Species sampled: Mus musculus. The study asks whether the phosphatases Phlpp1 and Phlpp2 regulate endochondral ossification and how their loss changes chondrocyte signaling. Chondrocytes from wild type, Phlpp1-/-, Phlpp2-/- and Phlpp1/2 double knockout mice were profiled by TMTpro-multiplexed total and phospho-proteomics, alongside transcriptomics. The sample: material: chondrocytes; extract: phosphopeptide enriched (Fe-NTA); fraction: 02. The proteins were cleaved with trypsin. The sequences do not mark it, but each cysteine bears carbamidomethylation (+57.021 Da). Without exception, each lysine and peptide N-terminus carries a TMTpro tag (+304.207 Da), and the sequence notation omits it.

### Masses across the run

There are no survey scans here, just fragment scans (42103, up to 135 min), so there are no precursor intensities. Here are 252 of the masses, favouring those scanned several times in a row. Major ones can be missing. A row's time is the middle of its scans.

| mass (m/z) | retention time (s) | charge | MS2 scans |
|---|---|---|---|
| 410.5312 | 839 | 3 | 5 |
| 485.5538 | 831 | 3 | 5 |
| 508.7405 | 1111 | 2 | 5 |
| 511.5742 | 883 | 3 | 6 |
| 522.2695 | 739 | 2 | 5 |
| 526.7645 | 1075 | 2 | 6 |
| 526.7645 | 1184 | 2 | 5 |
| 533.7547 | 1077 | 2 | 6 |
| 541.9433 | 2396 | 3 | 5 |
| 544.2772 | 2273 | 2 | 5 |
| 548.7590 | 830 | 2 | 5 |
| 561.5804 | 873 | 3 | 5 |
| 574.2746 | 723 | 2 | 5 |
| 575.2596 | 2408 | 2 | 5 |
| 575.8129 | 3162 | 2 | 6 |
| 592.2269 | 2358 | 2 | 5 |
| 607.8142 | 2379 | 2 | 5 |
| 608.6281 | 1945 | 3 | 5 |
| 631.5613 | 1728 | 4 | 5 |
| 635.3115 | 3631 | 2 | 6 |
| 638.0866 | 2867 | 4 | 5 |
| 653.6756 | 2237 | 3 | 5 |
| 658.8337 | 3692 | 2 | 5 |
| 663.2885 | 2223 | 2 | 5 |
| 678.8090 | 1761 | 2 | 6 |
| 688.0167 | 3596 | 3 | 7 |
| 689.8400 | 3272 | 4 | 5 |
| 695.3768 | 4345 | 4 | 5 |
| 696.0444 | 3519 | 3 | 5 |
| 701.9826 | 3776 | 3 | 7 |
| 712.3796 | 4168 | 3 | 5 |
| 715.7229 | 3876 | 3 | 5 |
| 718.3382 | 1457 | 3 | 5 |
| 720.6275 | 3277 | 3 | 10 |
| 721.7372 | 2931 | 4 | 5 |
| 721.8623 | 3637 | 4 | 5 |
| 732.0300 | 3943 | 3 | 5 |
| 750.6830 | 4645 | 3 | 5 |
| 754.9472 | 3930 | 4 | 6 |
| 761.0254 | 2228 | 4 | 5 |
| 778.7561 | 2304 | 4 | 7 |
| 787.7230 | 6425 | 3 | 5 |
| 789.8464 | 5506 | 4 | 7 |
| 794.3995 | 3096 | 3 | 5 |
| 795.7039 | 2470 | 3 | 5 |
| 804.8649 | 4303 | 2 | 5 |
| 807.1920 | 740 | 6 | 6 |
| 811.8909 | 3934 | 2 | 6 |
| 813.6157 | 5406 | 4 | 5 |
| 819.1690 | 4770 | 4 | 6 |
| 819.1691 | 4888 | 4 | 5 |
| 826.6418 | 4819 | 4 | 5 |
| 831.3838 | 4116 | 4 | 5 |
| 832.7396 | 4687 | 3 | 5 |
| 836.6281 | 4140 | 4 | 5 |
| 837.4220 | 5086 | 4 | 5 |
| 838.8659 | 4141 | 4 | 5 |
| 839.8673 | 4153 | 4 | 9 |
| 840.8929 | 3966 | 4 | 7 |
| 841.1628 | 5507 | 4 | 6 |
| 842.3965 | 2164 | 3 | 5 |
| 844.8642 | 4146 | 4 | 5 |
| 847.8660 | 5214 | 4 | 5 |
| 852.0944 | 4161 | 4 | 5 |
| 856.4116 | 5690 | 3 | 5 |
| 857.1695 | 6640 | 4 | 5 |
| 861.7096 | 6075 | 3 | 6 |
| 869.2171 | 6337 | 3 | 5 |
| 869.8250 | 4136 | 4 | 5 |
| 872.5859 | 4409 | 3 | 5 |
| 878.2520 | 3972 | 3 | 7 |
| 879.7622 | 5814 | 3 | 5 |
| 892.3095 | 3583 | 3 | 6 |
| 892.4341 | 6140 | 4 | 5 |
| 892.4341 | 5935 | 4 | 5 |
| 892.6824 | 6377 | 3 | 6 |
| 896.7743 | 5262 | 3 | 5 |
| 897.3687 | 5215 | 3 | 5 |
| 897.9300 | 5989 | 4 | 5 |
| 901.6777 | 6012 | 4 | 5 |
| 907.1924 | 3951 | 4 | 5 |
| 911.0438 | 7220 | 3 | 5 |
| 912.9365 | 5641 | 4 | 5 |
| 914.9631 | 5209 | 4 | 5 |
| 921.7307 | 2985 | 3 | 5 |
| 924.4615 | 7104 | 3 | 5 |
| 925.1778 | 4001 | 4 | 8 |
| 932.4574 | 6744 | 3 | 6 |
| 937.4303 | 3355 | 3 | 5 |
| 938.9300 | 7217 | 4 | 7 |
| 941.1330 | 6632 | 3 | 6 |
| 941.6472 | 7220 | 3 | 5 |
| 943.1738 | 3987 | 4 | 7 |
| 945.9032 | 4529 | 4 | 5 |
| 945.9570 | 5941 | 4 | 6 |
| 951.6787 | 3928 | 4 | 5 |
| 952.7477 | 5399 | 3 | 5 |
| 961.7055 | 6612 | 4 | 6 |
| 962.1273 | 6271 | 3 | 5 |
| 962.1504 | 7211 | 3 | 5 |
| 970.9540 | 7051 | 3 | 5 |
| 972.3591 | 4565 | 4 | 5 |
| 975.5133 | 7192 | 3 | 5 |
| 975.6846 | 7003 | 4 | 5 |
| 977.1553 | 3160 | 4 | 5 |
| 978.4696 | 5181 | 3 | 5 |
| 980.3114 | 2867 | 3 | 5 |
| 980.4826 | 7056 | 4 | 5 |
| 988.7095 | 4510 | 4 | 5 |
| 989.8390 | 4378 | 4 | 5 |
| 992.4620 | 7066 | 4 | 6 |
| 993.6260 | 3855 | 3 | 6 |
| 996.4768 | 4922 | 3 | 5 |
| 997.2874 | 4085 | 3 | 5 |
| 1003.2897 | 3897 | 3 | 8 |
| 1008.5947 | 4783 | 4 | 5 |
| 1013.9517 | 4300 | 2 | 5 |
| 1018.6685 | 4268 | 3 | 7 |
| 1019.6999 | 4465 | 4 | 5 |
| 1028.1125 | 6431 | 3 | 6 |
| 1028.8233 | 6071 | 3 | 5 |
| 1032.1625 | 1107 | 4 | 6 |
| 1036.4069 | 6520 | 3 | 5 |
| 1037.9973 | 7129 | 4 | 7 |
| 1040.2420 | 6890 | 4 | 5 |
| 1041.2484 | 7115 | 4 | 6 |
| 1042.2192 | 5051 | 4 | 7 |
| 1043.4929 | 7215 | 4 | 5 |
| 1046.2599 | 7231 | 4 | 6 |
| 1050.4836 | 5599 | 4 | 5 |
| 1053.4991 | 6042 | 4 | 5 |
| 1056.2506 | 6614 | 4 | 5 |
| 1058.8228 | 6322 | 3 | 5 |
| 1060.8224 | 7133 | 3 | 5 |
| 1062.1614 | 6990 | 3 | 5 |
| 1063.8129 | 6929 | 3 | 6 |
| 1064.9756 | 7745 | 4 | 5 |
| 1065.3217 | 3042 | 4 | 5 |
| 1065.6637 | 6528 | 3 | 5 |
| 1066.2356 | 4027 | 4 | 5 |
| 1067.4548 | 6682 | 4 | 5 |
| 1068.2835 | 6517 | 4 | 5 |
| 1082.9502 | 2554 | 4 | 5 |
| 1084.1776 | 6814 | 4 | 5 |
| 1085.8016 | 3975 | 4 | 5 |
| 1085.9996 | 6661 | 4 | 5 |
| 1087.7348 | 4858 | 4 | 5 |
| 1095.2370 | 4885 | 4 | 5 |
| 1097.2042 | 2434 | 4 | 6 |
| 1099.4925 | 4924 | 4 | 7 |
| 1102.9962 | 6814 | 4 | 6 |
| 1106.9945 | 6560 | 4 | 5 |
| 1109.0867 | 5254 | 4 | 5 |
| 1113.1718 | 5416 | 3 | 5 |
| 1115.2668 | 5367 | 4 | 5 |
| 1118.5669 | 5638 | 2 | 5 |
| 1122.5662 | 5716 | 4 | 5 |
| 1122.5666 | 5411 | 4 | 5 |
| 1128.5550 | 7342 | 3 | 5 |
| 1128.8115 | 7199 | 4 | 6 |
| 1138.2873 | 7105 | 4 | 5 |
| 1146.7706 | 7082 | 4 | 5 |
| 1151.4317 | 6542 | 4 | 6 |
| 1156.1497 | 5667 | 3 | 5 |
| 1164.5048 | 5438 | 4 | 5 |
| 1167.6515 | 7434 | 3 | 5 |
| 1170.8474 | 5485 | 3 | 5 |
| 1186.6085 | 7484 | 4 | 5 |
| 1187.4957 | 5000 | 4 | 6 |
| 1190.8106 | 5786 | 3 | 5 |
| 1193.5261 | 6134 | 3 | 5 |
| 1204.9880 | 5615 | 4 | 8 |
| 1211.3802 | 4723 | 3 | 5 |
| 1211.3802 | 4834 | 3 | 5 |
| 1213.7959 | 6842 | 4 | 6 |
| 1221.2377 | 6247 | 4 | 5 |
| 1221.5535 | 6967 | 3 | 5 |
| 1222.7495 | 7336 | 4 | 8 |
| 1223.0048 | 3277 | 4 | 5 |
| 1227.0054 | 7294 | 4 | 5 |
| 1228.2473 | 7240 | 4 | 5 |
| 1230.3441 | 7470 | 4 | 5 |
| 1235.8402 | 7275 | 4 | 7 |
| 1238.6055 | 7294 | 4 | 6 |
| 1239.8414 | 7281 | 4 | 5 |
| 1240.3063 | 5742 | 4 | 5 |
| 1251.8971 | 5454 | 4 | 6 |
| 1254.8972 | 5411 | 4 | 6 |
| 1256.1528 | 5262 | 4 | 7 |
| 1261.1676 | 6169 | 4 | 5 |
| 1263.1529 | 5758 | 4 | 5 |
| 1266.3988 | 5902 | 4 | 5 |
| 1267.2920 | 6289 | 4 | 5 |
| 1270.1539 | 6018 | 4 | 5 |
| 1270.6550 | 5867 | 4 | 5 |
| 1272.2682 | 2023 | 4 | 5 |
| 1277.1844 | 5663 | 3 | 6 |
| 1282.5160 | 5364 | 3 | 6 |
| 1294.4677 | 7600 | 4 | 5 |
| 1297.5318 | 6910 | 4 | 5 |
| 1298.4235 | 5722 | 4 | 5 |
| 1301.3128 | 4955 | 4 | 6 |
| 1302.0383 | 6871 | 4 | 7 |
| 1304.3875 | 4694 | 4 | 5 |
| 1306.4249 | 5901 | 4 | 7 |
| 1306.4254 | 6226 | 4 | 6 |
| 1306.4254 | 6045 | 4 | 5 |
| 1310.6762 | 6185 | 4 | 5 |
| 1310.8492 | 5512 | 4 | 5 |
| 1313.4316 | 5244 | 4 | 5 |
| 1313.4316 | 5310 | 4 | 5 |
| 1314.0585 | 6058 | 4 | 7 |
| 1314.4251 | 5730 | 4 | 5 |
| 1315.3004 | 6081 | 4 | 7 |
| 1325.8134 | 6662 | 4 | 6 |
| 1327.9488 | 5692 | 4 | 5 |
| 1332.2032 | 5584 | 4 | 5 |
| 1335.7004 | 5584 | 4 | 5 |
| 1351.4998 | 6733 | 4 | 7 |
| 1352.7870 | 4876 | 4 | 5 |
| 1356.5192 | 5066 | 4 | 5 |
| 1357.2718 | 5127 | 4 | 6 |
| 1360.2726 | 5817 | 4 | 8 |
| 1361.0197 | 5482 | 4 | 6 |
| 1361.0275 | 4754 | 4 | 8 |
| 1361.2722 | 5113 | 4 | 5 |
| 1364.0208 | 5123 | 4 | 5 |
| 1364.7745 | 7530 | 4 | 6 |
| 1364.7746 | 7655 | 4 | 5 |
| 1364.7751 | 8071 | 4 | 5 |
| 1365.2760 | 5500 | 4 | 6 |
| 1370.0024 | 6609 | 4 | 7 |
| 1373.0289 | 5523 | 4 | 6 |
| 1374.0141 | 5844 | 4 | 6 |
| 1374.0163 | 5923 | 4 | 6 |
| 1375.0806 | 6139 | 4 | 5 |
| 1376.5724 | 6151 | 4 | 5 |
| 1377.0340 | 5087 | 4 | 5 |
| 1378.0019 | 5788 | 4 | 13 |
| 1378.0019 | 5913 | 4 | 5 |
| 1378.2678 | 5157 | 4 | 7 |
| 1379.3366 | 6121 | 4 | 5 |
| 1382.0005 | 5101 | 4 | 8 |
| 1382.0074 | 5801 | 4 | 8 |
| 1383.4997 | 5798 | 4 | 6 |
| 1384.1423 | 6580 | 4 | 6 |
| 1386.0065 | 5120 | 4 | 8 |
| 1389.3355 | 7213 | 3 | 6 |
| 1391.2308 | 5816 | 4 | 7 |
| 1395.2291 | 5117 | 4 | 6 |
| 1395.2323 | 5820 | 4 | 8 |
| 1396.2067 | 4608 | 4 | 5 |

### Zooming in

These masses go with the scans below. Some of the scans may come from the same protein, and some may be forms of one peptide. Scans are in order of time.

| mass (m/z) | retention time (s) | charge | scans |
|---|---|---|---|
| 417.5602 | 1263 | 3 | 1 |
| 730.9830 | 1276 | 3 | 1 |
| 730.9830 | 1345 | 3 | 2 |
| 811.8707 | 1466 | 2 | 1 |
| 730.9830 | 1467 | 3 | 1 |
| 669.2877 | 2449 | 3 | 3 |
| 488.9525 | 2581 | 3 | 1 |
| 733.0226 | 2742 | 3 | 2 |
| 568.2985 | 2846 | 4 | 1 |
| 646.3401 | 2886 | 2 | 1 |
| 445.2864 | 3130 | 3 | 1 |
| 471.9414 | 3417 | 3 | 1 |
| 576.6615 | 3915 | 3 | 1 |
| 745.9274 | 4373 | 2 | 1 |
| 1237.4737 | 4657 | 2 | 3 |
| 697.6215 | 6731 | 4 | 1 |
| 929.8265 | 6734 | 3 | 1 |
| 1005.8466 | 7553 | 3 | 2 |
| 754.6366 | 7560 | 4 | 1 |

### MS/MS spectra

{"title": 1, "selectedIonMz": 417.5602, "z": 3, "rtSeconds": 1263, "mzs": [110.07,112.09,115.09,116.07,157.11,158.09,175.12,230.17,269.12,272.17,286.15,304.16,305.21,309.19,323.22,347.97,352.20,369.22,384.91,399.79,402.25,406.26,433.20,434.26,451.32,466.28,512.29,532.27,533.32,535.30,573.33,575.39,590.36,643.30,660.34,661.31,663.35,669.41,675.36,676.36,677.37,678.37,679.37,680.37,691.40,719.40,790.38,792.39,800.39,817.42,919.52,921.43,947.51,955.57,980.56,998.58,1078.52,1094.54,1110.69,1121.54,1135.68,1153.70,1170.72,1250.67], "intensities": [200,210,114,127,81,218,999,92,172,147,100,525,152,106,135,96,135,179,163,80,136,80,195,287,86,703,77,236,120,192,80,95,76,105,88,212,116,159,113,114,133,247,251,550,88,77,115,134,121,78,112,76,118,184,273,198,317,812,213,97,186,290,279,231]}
Proposed sequence: EREVEER, secure
Protein: Eukaryotic translation initiation factor 4B (Eif4b, Q8BGD9)
Explained peaks: imm(R-NH3) (112.09), y1-H2O (157.11), y1-NH3 (158.09), y1 (175.12), y2-H2O (286.15), y2 (304.16), whole tag (305.21), a1 (406.26), y3 (433.20), b1 (434.26), y4 (532.27), b2-NH3 (573.33), b2 (590.36), y5-H2O (643.30), y5 (661.31), a3 (691.40), b3 (719.40), y6-NH3 (800.39), y6 (817.42), a5 (919.52), b5 (947.51), precursor (1250.67)

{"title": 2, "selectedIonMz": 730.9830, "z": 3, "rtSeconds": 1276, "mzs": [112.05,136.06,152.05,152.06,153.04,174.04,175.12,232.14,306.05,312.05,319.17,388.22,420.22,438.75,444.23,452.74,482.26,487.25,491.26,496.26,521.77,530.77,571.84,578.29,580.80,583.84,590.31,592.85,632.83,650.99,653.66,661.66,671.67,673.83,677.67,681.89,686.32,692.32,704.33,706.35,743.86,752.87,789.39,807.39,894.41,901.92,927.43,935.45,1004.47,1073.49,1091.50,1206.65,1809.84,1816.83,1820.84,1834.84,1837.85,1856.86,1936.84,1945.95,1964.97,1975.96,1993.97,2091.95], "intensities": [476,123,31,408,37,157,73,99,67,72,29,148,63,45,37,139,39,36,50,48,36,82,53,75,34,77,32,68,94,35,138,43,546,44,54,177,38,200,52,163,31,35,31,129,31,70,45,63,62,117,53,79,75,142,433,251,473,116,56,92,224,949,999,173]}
Proposed sequence: SRTGS(ph)ESS(ph)QTGASATSGR, uncertain or S(ph)RTGSESS(ph)QTGASATSGR, outside chance or SRT(ph)GSESS(ph)QTGASATSGR, outside chance
Protein: Eukaryotic translation initiation factor 4B (Eif4b, Q8BGD9)
Explained peaks, assuming the first: y1 (175.12), y2 (232.14), y3 (319.17), b5-H3PO4++ (388.22), y4 (420.22), b6-H3PO4++ (452.74), y5 (491.26), b7-H3PO4++ (496.26), y6 (578.29), y8 (706.35), y9-H2O (789.39), y9 (807.39), y10 (935.45), y11-H3PO4 (1004.47), y12-H3PO4 (1091.50)

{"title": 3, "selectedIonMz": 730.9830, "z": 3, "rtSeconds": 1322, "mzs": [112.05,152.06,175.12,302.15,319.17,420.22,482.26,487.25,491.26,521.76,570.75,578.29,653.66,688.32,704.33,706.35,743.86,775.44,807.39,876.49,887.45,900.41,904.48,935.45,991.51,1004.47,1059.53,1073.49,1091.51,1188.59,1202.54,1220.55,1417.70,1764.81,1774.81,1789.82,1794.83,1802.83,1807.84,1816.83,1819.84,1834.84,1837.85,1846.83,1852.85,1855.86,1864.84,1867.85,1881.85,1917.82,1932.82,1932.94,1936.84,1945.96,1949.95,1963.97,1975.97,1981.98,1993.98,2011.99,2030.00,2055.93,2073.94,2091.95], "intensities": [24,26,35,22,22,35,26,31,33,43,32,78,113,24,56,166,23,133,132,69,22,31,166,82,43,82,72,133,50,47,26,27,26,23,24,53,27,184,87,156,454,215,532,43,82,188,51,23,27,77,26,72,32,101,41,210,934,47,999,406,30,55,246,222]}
Proposed sequence: SRTGS(ph)ESS(ph)QTGASATSGR, uncertain or S(ph)RTGSESS(ph)QTGASATSGR, uncertain or SRT(ph)GSESS(ph)QTGASATSGR, outside chance
Protein: Eukaryotic translation initiation factor 4B (Eif4b, Q8BGD9)
Explained peaks, assuming the first: y1 (175.12), y3-NH3 (302.15), y3 (319.17), y4 (420.22), y5 (491.26), y6 (578.29), y8 (706.35), b5-H3PO4 (775.44), y9 (807.39), b6-H3PO4 (904.48), y10 (935.45), b7-H3PO4 (991.51), y11-H3PO4 (1004.47), y12-H3PO4 (1091.51), y13-H3PO4 (1220.55)

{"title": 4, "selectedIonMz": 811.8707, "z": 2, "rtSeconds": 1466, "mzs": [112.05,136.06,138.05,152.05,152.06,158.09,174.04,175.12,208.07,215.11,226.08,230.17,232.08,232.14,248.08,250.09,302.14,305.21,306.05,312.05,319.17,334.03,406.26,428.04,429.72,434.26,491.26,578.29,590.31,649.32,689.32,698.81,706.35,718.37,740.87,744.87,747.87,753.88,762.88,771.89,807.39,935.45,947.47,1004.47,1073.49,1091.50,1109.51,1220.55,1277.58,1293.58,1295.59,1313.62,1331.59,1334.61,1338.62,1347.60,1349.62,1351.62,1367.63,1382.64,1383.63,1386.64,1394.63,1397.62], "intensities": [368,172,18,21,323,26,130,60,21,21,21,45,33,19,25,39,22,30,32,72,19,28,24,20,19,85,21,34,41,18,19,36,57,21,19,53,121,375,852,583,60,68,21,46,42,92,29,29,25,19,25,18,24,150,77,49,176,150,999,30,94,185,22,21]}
Proposed sequence: ESS(ph)QTGASATSGR, favoured or ES(ph)SQTGASATSGR, outside chance
Protein: Eukaryotic translation initiation factor 4B (Eif4b, Q8BGD9)
Explained peaks, assuming the first: y1-NH3 (158.09), y1 (175.12), y2-NH3 (215.11), y2 (232.14), y3-NH3 (302.14), whole tag (305.21), y3 (319.17), a1 (406.26), b1 (434.26), y5 (491.26), y6 (578.29), b3-H3PO4 (590.31), y7 (649.32), y8-NH3 (689.32), y8 (706.35), b4-H3PO4 (718.37), precursor-H3PO4++ (762.88), y9 (807.39), y10 (935.45), b7-H3PO4 (947.47), y11-H3PO4 (1004.47), y12-H3PO4 (1091.50)

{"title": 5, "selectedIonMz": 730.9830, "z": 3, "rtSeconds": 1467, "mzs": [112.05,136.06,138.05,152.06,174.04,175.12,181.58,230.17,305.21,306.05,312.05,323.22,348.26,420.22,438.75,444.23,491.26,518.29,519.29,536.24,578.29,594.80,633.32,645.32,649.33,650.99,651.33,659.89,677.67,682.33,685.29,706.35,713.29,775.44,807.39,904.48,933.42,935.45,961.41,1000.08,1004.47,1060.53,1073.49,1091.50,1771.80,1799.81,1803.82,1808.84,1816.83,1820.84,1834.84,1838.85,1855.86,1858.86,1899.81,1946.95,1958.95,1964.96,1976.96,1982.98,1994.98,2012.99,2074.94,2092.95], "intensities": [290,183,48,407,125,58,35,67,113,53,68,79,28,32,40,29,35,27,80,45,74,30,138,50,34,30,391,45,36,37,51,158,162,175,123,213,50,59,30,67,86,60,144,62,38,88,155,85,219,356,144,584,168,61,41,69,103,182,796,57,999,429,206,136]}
Proposed sequence: SRTGS(ph)ES(ph)SQTGASATSGR, outside chance or S(ph)RTGSES(ph)SQTGASATSGR, outside chance or SRT(ph)GSES(ph)SQTGASATSGR, outside chance or SRTGS(ph)ESS(ph)QTGASATSGR, outside chance
Protein: Eukaryotic translation initiation factor 4B (Eif4b, Q8BGD9), if the peptide is right
Explained peaks, assuming the first: y1 (175.12), whole tag (305.21), y4 (420.22), y5 (491.26), b7-H3PO4++ (536.24), y6 (578.29), y7 (649.33), y8 (706.35), b5-H3PO4 (775.44), y9 (807.39), b6-H3PO4 (904.48), y10 (935.45), y11-H2O (1004.47), y12-H3PO4 (1091.50)

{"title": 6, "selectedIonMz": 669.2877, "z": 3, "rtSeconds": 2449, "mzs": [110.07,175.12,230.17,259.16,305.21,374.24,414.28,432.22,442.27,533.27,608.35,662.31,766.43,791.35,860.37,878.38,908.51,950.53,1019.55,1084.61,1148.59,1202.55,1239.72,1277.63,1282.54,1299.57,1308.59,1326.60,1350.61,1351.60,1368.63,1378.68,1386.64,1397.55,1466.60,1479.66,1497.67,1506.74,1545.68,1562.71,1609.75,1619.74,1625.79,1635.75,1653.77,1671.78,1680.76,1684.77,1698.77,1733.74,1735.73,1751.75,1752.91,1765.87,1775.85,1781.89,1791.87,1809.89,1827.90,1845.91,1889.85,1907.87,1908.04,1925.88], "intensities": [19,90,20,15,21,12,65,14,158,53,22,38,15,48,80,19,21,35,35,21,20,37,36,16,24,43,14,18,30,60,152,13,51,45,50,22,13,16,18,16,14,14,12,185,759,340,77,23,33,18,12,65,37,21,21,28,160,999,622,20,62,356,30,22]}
Proposed sequence: HPS(ph)WRS(ph)EETQER, probable
Protein: Eukaryotic translation initiation factor 4B (Eif4b, Q8BGD9)
Explained peaks: imm(H) (110.07), y1 (175.12), whole tag (305.21), a1 (414.28), y3 (432.22), b1 (442.27), y4 (533.27), b3-H3PO4 (608.35), y5 (662.31), y6 (791.35), y7-H3PO4 (860.37), b5-H3PO4 (950.53), y9-H3PO4 (1202.55), y11-H3PO4 (1466.60), b11-H3PO4 (1733.74)

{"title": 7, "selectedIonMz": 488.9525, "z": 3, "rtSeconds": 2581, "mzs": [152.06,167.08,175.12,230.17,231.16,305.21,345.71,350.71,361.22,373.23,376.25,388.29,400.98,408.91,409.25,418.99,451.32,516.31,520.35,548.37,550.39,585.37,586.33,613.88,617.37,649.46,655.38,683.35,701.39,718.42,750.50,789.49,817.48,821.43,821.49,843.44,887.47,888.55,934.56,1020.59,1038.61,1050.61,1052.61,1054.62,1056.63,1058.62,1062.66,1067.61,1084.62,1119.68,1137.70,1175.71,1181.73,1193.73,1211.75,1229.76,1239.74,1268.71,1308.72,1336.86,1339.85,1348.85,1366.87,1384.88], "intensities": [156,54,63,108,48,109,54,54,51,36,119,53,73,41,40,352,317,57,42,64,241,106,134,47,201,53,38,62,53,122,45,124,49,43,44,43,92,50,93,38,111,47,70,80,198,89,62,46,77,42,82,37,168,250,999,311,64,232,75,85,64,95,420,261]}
Proposed sequence: RSS(ph)TVVK, favoured or RS(ph)STVVK, outside chance
Protein: Serine/threonine-protein kinase D3 (Prkd3, Q8K1Y2)
Explained peaks, assuming the first: b1++ (231.16), whole tag (305.21), b5-H3PO4++ (409.25), y1 (451.32), a2 (520.35), y2 (550.39), b3-H3PO4 (617.37), y3 (649.46), b4-H3PO4 (718.42), y4 (750.50), b5-H3PO4 (817.48)

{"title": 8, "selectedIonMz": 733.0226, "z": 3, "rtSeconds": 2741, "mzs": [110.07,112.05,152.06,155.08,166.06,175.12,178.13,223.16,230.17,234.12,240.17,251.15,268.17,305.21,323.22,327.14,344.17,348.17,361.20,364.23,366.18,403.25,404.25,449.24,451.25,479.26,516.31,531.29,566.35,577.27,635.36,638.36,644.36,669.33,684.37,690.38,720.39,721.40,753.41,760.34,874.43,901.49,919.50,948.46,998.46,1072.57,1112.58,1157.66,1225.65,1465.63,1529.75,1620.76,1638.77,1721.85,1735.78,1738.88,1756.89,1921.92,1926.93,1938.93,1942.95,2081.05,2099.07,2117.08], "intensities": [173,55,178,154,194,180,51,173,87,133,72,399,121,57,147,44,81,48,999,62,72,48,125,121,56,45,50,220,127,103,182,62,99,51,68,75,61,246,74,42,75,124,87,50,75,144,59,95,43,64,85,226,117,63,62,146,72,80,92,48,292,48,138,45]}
Proposed sequence: NRDS(ph)DKTDTDWR, secure
Protein: Eukaryotic translation initiation factor 4B (Eif4b, Q8BGD9)
Explained peaks: y1 (175.12), whole tag (305.21), y2-NH3 (344.17), y2 (361.20), y4 (577.27), b3 (690.38), b5-H3PO4 (874.43), y7 (1225.65), b10-H3PO4 (1738.88)

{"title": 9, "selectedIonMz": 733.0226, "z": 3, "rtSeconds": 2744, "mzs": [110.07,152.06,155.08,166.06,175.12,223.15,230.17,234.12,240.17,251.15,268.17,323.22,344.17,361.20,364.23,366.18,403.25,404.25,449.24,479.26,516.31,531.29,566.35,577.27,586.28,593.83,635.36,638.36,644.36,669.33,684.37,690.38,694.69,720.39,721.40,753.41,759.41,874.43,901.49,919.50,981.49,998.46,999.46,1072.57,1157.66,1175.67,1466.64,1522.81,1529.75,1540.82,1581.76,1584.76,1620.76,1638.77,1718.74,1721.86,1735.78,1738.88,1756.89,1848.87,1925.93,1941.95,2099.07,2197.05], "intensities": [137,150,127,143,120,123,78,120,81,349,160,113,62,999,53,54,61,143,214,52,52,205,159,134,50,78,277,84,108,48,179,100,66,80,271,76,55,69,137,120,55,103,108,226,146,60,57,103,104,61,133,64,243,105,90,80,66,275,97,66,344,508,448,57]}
The same precursor as scan 8 and at about the same time. The peaks in common include that scan's b3, y1, y2 and y4.
Proposed sequence: NRDS(ph)DKTDTDWR, secure
Protein: Eukaryotic translation initiation factor 4B (Eif4b, Q8BGD9)
Explained peaks: y1 (175.12), y2-NH3 (344.17), y2 (361.20), y4 (577.27), b3 (690.38), b4-H3PO4 (759.41), b5-H3PO4 (874.43), b8-H3PO4 (1522.81), b10-H3PO4 (1738.88), precursor (2197.05)

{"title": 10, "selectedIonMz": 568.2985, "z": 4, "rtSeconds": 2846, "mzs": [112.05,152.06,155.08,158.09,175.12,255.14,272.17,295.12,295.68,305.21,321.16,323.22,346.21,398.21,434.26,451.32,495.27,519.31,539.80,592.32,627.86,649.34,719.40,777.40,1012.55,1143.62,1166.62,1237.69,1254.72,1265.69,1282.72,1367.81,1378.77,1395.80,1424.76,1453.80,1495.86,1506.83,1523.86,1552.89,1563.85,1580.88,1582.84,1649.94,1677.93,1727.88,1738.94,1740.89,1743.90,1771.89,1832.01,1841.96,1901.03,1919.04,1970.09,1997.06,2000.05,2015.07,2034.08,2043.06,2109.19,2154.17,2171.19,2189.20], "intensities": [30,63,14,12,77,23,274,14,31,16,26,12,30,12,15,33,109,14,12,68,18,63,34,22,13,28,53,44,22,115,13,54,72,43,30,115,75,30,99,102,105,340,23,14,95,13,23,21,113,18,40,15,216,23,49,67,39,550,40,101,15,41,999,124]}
Proposed sequence: EREPGRPGVLQGPPGS(ph)PR, secure
Protein: Trinucleotide repeat-containing gene 18 protein (Tnrc18, Q80WC3)
Explained peaks: int PG (155.08), y1-NH3 (158.09), y1 (175.12), y2-NH3 (255.14), y2 (272.17), b2++ (295.68), whole tag (305.21), y4-H3PO4 (398.21), b1 (434.26), y5-H3PO4 (495.27), y7-H3PO4 (649.34), b3 (719.40), y8-H3PO4 (777.40), b6-NH3 (1012.55), y12-H3PO4 (1143.62), b8-NH3 (1166.62), a9 (1254.72), b9-NH3 (1265.69), b9 (1282.72), a10 (1367.81), b10-NH3 (1378.77), b10 (1395.80), y15-H3PO4 (1453.80), a11 (1495.86), b11-NH3 (1506.83), b11 (1523.86), a12 (1552.89), b12-NH3 (1563.85), b12 (1580.88), y16-H3PO4 (1582.84), a13 (1649.94), b13 (1677.93), y17-H3PO4 (1738.94), b15 (1832.01), b16-H3PO4 (1901.03)

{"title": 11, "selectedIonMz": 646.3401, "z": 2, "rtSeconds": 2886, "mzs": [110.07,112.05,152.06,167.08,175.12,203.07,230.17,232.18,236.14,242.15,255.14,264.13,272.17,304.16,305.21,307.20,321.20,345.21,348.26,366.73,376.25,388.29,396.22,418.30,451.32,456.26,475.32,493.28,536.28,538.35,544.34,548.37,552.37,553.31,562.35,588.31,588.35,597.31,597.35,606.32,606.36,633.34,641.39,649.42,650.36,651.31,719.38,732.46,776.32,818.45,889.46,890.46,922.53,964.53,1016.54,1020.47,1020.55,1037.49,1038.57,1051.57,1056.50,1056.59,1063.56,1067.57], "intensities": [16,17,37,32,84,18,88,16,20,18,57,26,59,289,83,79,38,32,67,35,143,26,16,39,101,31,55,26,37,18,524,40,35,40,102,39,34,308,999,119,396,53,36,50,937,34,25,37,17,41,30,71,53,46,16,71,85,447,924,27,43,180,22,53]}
Proposed sequence: AVS(ph)PPPSPR, secure
Protein: Trinucleotide repeat-containing gene 18 protein (Tnrc18, Q80WC3)
Explained peaks: y1 (175.12), y2-NH3 (255.14), y2 (272.17), whole tag (305.21), a1 (348.26), b1 (376.25), y4 (456.26), b2 (475.32), y5-NH3 (536.28), b3-H3PO4 (544.34), y5 (553.31), precursor-H3PO4++ (597.35), y6-NH3 (633.34), b4-H3PO4 (641.39), y6 (650.36), y7-H3PO4 (719.38), y8-H3PO4 (818.45), b7-H3PO4 (922.53)

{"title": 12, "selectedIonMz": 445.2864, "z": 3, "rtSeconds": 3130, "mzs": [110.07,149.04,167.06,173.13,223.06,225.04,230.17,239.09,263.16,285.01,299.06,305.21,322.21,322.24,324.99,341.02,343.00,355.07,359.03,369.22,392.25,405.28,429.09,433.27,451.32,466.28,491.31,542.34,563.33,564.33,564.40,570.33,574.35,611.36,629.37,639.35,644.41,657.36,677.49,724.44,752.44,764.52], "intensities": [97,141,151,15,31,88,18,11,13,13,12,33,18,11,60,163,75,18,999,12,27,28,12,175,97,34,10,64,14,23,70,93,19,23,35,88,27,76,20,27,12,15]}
Proposed sequence: AGHSLIK, secure
Protein: Unconventional myosin-Ib (Myo1b, P46735)
Explained peaks: imm(H) (110.07), whole tag (305.21), a2 (405.28), b2 (433.27), y1 (451.32), a3 (542.34), y2 (564.40), b3 (570.33), a4 (629.37), b4-H2O (639.35), b4 (657.36), y3 (677.49), b5-H2O (752.44), y4 (764.52)

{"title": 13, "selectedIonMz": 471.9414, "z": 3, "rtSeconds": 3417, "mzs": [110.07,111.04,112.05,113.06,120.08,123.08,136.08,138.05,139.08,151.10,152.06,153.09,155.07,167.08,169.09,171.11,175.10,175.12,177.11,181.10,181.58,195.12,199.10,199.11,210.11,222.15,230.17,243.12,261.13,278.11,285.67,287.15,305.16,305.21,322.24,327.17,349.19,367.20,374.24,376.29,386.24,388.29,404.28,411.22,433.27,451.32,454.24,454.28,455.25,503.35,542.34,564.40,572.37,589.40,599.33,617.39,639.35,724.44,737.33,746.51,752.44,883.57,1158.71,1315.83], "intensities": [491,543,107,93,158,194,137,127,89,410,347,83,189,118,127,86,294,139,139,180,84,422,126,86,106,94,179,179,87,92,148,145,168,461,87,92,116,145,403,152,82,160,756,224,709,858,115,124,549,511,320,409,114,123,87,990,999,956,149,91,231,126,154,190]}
Relative to scan 12, the neutral mass is about 79.96 Da heavier. Recurring here: scan 12's b2, y1 and y2. Shifted by that mass: that scan's b4 to 737.33.
Proposed sequence: AGHS(ph)LIK, secure
Protein: Unconventional myosin-Ib (Myo1b, P46735)
Explained peaks: imm(H) (110.07), b3++ (285.67), whole tag (305.21), b2 (433.27), y1 (451.32), a3 (542.34), y2 (564.40), b4-H3PO4 (639.35), b4 (737.33), y4-H3PO4 (746.51), b5-H3PO4 (752.44), y5-H3PO4 (883.57)

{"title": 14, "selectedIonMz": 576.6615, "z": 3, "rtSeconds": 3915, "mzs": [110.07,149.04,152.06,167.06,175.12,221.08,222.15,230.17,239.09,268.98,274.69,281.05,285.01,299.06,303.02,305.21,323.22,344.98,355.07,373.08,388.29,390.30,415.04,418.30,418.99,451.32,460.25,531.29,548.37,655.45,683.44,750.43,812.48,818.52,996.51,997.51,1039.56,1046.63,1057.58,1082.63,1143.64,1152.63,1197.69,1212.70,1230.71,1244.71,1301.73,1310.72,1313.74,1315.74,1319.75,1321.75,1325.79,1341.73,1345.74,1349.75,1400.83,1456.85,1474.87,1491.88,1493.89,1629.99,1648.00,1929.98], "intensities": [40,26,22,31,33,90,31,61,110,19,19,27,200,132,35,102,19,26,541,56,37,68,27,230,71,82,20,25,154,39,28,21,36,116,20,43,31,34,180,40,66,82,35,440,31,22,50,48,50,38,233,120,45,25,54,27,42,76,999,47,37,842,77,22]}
Proposed sequence: LPS(ph)VENRPK, secure
Protein: Trinucleotide repeat-containing gene 18 protein (Tnrc18, Q80WC3) (or a close relative)
Explained peaks: y2++ (274.69), whole tag (305.21), a1 (390.30), b1 (418.30), y1 (451.32), y2 (548.37), b4-H3PO4 (683.44), b5-H3PO4 (812.48), y4 (818.52), y6 (1046.63), b7-H3PO4 (1082.63), y8-H3PO4 (1212.70)

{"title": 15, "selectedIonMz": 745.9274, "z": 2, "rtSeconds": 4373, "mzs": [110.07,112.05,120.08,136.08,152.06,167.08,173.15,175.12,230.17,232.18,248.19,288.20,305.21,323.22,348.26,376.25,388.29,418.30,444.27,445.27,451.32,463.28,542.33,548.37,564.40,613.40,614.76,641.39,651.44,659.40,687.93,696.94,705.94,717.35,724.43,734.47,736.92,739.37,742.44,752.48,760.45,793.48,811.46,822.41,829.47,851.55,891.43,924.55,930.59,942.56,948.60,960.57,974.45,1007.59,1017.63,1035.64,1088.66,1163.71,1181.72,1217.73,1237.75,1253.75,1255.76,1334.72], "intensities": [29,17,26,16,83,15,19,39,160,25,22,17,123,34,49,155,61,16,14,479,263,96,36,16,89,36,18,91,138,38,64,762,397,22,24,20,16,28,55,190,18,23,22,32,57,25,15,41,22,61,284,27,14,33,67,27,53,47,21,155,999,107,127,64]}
Proposed sequence: AS(ph)PVTSLK, secure
Protein: Trinucleotide repeat-containing gene 18 protein (Tnrc18, Q80WC3)
Explained peaks: whole tag (305.21), a1 (348.26), b1 (376.25), b2-H3PO4 (445.27), y1 (451.32), b3-H3PO4 (542.33), y2 (564.40), b4-H3PO4 (641.39), y3 (651.44), precursor-H3PO4++ (696.94), y4-H2O (734.47), precursor-H2O++ (736.92), b4 (739.37), b5-H3PO4 (742.44), y4 (752.48), b5-H2O (822.41), b6-H3PO4 (829.47), y5 (851.55), y6-H2O (930.59), b7-H3PO4 (942.56), y6 (948.60), y7-H3PO4 (1017.63)

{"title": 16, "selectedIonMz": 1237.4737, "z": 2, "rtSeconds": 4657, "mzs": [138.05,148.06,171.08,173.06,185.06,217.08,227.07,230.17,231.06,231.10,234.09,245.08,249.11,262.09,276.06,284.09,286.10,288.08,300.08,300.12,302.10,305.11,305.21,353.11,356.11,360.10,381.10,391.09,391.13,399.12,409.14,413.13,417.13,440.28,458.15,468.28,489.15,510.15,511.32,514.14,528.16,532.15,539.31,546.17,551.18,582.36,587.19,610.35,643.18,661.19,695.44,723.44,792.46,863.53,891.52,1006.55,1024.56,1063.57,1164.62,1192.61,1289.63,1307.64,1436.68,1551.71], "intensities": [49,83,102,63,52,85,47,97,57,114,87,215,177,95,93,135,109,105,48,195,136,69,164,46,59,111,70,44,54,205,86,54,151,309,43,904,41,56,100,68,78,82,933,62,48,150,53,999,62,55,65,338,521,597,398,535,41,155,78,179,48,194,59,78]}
Proposed sequence: YAALS(ph)VDGEDEDEGDDCTE, secure
Protein: Eukaryotic translation initiation factor 4B (Eif4b, Q8BGD9)
Explained peaks: y1 (148.06), int DG (173.06), int ED-CO (217.08), int ED-H2O (227.07), int DD (231.06), y2-H2O (231.10), int CT-CO (234.09), int ED (245.08), y2 (249.11), int CT (262.09), int DC (276.06), int DGE-H2O (284.09), int GDD (288.08), int DGE (302.10), whole tag (305.21), int DED (360.10), int DDC (391.09), y3-H2O (391.13), y3 (409.14), int DGED (417.13), a1 (440.28), b1 (468.28), int EDED (489.15), a2 (511.32), b2 (539.31), a3 (582.36), b3 (610.35), a4 (695.44), b4 (723.44), b5-H3PO4 (792.46), b6-H3PO4 (891.52), b7-H3PO4 (1006.55), b8-H3PO4 (1063.57), b9-H3PO4 (1192.61), b10-H3PO4 (1307.64), b11-H3PO4 (1436.68), b12-H3PO4 (1551.71)

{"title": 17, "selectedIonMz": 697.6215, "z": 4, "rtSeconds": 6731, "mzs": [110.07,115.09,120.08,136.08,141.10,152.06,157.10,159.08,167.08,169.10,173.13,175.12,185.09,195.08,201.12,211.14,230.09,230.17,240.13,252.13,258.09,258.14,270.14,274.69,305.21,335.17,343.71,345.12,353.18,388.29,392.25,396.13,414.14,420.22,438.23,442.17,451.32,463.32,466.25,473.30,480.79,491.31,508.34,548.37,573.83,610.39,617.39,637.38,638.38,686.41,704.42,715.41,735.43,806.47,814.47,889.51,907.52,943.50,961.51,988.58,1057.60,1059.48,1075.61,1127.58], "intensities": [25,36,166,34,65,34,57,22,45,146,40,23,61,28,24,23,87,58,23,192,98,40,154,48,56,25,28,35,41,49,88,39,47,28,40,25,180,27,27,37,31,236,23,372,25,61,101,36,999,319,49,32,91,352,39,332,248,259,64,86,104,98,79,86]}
Proposed sequence: SVFPATVSAVLPAPSPCSS(ph)PK, probable
Protein: Serine/threonine-protein kinase D3 (Prkd3, Q8K1Y2)
Explained peaks: imm(F) (120.08), int PA-CO (141.10), int PS-CO (157.10), int SA (159.08), int PS-H2O (167.08), int PA (169.10), int TV-CO (173.13), int PS (185.09), int TV (201.12), int LP (211.14), int PC-CO (230.09), int VSA-H2O (240.13), int PAT-H2O (252.13), int PC (258.09), int VSA (258.14), int PAT (270.14), y2++ (274.69), whole tag (305.21), int SPC (345.12), int PAPS (353.18), b1 (392.25), int PSPC (442.17), y1 (451.32), a2 (463.32), b2-H2O (473.30), b2 (491.31), y2 (548.37), a3 (610.39), y3-H3PO4 (617.39), b3 (638.38), y4-H3PO4 (704.42), b4 (735.43), b5 (806.47), b6-H2O (889.51), b6 (907.52), y6-H3PO4 (961.51), b7-H2O (988.58), y6 (1059.48), b8-H2O (1075.61)

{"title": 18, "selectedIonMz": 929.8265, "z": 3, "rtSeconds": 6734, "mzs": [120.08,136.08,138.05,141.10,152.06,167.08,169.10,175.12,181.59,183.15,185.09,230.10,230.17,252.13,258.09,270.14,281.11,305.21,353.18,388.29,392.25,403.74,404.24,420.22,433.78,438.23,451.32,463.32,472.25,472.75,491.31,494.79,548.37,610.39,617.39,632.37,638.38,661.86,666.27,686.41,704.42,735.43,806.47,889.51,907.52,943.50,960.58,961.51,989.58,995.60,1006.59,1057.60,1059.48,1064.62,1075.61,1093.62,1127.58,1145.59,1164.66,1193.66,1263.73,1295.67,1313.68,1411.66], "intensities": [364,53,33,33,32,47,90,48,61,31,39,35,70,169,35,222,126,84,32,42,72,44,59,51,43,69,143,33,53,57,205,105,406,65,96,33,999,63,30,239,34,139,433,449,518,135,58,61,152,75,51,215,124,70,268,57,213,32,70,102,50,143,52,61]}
The same neutral mass as scan 17, at another charge and at about the same time. Shared peaks include that scan's b2, b3, b4, b5, b6, y1, y2 and y6.
Proposed sequence: SVFPATVSAVLPAPSPCSS(ph)PK, probable or SVFPATVSAVLPAPSPCS(ph)SPK, outside chance
Protein: Serine/threonine-protein kinase D3 (Prkd3, Q8K1Y2)
Explained peaks, assuming the first: imm(F) (120.08), int PA-CO (141.10), int PS-H2O (167.08), int PA (169.10), int PS (185.09), int PC-CO (230.10), int PAT-H2O (252.13), int PC (258.09), int PAT (270.14), whole tag (305.21), int PAPS (353.18), b1 (392.25), y1 (451.32), a2 (463.32), b2 (491.31), y2 (548.37), a3 (610.39), y3-H3PO4 (617.39), b3 (638.38), y4-H3PO4 (704.42), b4 (735.43), b5 (806.47), b6-H2O (889.51), b6 (907.52), y6-H3PO4 (961.51), b7 (1006.59), y6 (1059.48), b8-H2O (1075.61), b8 (1093.62), y8-H3PO4 (1145.59), b9 (1164.66), b10 (1263.73), y10-H3PO4 (1313.68), y10 (1411.66)

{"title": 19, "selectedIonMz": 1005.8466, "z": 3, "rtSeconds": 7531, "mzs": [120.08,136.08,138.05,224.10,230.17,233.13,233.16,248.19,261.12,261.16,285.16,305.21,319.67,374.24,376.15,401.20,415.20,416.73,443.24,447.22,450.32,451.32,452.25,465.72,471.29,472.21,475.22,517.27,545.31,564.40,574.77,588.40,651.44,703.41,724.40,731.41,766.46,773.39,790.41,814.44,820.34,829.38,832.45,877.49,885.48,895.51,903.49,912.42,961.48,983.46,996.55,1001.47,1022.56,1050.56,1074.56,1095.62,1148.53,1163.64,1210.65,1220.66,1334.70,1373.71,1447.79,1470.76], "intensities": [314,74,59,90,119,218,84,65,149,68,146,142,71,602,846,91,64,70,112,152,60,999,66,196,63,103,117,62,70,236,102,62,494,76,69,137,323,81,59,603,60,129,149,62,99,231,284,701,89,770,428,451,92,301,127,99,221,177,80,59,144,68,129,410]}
Proposed sequence: S(ph)PPYTAFLGNLPYDVTEDSIK, secure
Protein: Eukaryotic translation initiation factor 4B (Eif4b, Q8BGD9)
Explained peaks: imm(F) (120.08), imm(Y) (136.08), int PY-CO (233.13), int FL-CO (233.16), int PY (261.12), int FL (261.16), int LGN (285.16), whole tag (305.21), int PYD (376.15), y1 (451.32), b2-H3PO4 (471.29), b1 (472.21), int PYDV (475.22), y2 (564.40), y3 (651.44), b4-H3PO4 (731.41), y4 (766.46), b4 (829.38), b5-H3PO4 (832.45), y5-H2O (877.49), y5 (895.51), b6-H3PO4 (903.49), b5-H2O (912.42), b6-H2O (983.46), y6 (996.55), b6 (1001.47), b7-H3PO4 (1050.56), y7 (1095.62), b7 (1148.53), b8-H3PO4 (1163.64), y8 (1210.65), b9-H3PO4 (1220.66), b10-H3PO4 (1334.70), y9 (1373.71), b11-H3PO4 (1447.79), y10 (1470.76)

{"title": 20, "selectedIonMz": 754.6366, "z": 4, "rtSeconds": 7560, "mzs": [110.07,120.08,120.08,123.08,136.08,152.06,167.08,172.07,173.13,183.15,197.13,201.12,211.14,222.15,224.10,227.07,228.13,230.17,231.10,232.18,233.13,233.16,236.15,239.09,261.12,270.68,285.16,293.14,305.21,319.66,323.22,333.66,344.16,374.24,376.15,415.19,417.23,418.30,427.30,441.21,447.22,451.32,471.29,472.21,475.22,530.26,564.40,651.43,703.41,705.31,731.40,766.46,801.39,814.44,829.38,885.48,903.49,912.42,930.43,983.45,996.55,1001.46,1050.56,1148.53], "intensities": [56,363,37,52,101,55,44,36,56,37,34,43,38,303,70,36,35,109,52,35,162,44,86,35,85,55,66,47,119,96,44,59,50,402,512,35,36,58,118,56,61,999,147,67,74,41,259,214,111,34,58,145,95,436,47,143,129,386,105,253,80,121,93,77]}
Same neutral mass as scan 19, in a different charge state and at about the same time. Shared peaks include that scan's b4, b6, b7, y1, y2, y3, y4 and y6.
Proposed sequence: S(ph)PPYTAFLGNLPYDVTEDSIK, secure
Protein: Eukaryotic translation initiation factor 4B (Eif4b, Q8BGD9)
Explained peaks: imm(F) (120.08), imm(Y) (136.08), int GN (172.07), int VT-CO (173.13), int LP-CO (183.15), int VT (201.12), int LP (211.14), int NL (228.13), int TE (231.10), int PY-CO (233.13), int PY (261.12), int LGN (285.16), whole tag (305.21), int PYD (376.15), y1 (451.32), b2-H3PO4 (471.29), b1 (472.21), int PYDV (475.22), int PPYTA (530.26), y2 (564.40), y3 (651.43), int PYDVTE (705.31), b4-H3PO4 (731.40), y4 (766.46), a4 (801.39), b4 (829.38), b6-H3PO4 (903.49), b5-H2O (912.42), b5 (930.43), b6-H2O (983.45), y6 (996.55), b6 (1001.46), b7-H3PO4 (1050.56), b7 (1148.53)

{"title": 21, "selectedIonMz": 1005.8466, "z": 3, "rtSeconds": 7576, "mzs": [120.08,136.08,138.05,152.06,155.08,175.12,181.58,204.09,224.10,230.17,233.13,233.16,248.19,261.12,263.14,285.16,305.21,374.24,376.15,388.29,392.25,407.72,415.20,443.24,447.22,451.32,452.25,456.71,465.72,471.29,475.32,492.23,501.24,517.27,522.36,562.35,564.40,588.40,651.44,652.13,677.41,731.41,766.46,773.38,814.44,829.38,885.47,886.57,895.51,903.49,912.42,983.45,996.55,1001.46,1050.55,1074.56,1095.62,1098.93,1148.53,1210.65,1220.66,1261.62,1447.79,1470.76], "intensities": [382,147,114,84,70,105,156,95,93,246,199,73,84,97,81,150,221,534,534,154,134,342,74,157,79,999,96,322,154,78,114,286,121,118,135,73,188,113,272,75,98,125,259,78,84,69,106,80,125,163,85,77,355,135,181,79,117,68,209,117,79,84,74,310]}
Same precursor as scan 19. Shared peaks include scan 19's y2, y3, y4, y5, y6, y7, y8 and y10.
Proposed sequence: S(ph)PPYTAFLGNLPYDVTEDSIK, secure
Protein: Eukaryotic translation initiation factor 4B (Eif4b, Q8BGD9)
Explained peaks: imm(F) (120.08), imm(Y) (136.08), int PY-CO (233.13), int PY (261.12), int LGN (285.16), whole tag (305.21), int PYD (376.15), y1 (451.32), b2-H3PO4 (471.29), y2 (564.40), y3 (651.44), b4-H3PO4 (731.41), y4 (766.46), b4 (829.38), y5 (895.51), b6-H3PO4 (903.49), b5-H2O (912.42), b6-H2O (983.45), y6 (996.55), b6 (1001.46), b7-H3PO4 (1050.55), y7 (1095.62), b7 (1148.53), y8 (1210.65), b9-H3PO4 (1220.66), b8 (1261.62), b11-H3PO4 (1447.79), y10 (1470.76)

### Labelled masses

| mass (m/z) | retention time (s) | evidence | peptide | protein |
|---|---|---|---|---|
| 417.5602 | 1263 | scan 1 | EREVEER | Eif4b |
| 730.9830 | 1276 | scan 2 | SRTGS(ph)ESS(ph)QTGASATSGR (site uncertain) | Eif4b |
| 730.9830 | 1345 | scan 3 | SRTGS(ph)ESS(ph)QTGASATSGR (site uncertain) | Eif4b |
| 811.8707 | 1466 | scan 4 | ESS(ph)QTGASATSGR (site uncertain) | Eif4b |
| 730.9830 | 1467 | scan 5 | SRTGS(ph)ES(ph)SQTGASATSGR (only a guess) | Eif4b, if the peptide is right |
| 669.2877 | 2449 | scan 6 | HPS(ph)WRS(ph)EETQER | Eif4b |
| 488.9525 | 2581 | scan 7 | RSS(ph)TVVK (site uncertain) | Prkd3 |
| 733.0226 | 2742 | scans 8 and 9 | NRDS(ph)DKTDTDWR | Eif4b |
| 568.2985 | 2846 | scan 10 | EREPGRPGVLQGPPGS(ph)PR | Tnrc18 |
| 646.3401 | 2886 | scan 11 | AVS(ph)PPPSPR | Tnrc18 |
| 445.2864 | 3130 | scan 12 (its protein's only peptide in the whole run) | AGHSLIK | Myo1b (rests on one peptide) |
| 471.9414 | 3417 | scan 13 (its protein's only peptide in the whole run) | AGHS(ph)LIK | Myo1b (rests on one peptide) |
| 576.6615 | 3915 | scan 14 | LPS(ph)VENRPK | Tnrc18 (or a close relative) |
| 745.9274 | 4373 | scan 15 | AS(ph)PVTSLK | Tnrc18 |
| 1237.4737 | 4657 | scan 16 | YAALS(ph)VDGEDEDEGDDCTE | Eif4b |
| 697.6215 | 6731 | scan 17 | SVFPATVSAVLPAPSPCSS(ph)PK | Prkd3 |
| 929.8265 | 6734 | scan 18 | SVFPATVSAVLPAPSPCSS(ph)PK (site uncertain) | Prkd3 |
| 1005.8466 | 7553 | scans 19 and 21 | S(ph)PPYTAFLGNLPYDVTEDSIK | Eif4b |
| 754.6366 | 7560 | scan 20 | S(ph)PPYTAFLGNLPYDVTEDSIK | Eif4b |

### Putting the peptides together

- Scans 1, 2, 3, 4, 6, 8, 9, 16, 19, 20 and 21: 7 peptides of Eukaryotic translation initiation factor 4B (Eif4b, Q8BGD9). These scans cover residues 93-113, 189-200, 373-379, 404-415, 418-435 and 593-611 of its 611 residues. Scan 5 may belong here too.
- Scans 7, 17 and 18: 2 peptides of Serine/threonine-protein kinase D3 (Prkd3, Q8K1Y2). These scans cover residues 13-33 and 413-419 of its 889 residues.
- Scans 10, 11, 14 and 15: 4 peptides of Trinucleotide repeat-containing gene 18 protein (Tnrc18, Q80WC3). These scans cover residues 333-350, 915-931 and 2679-2687 of its 2878 residues. 1 of the peptides could also come from a close relative.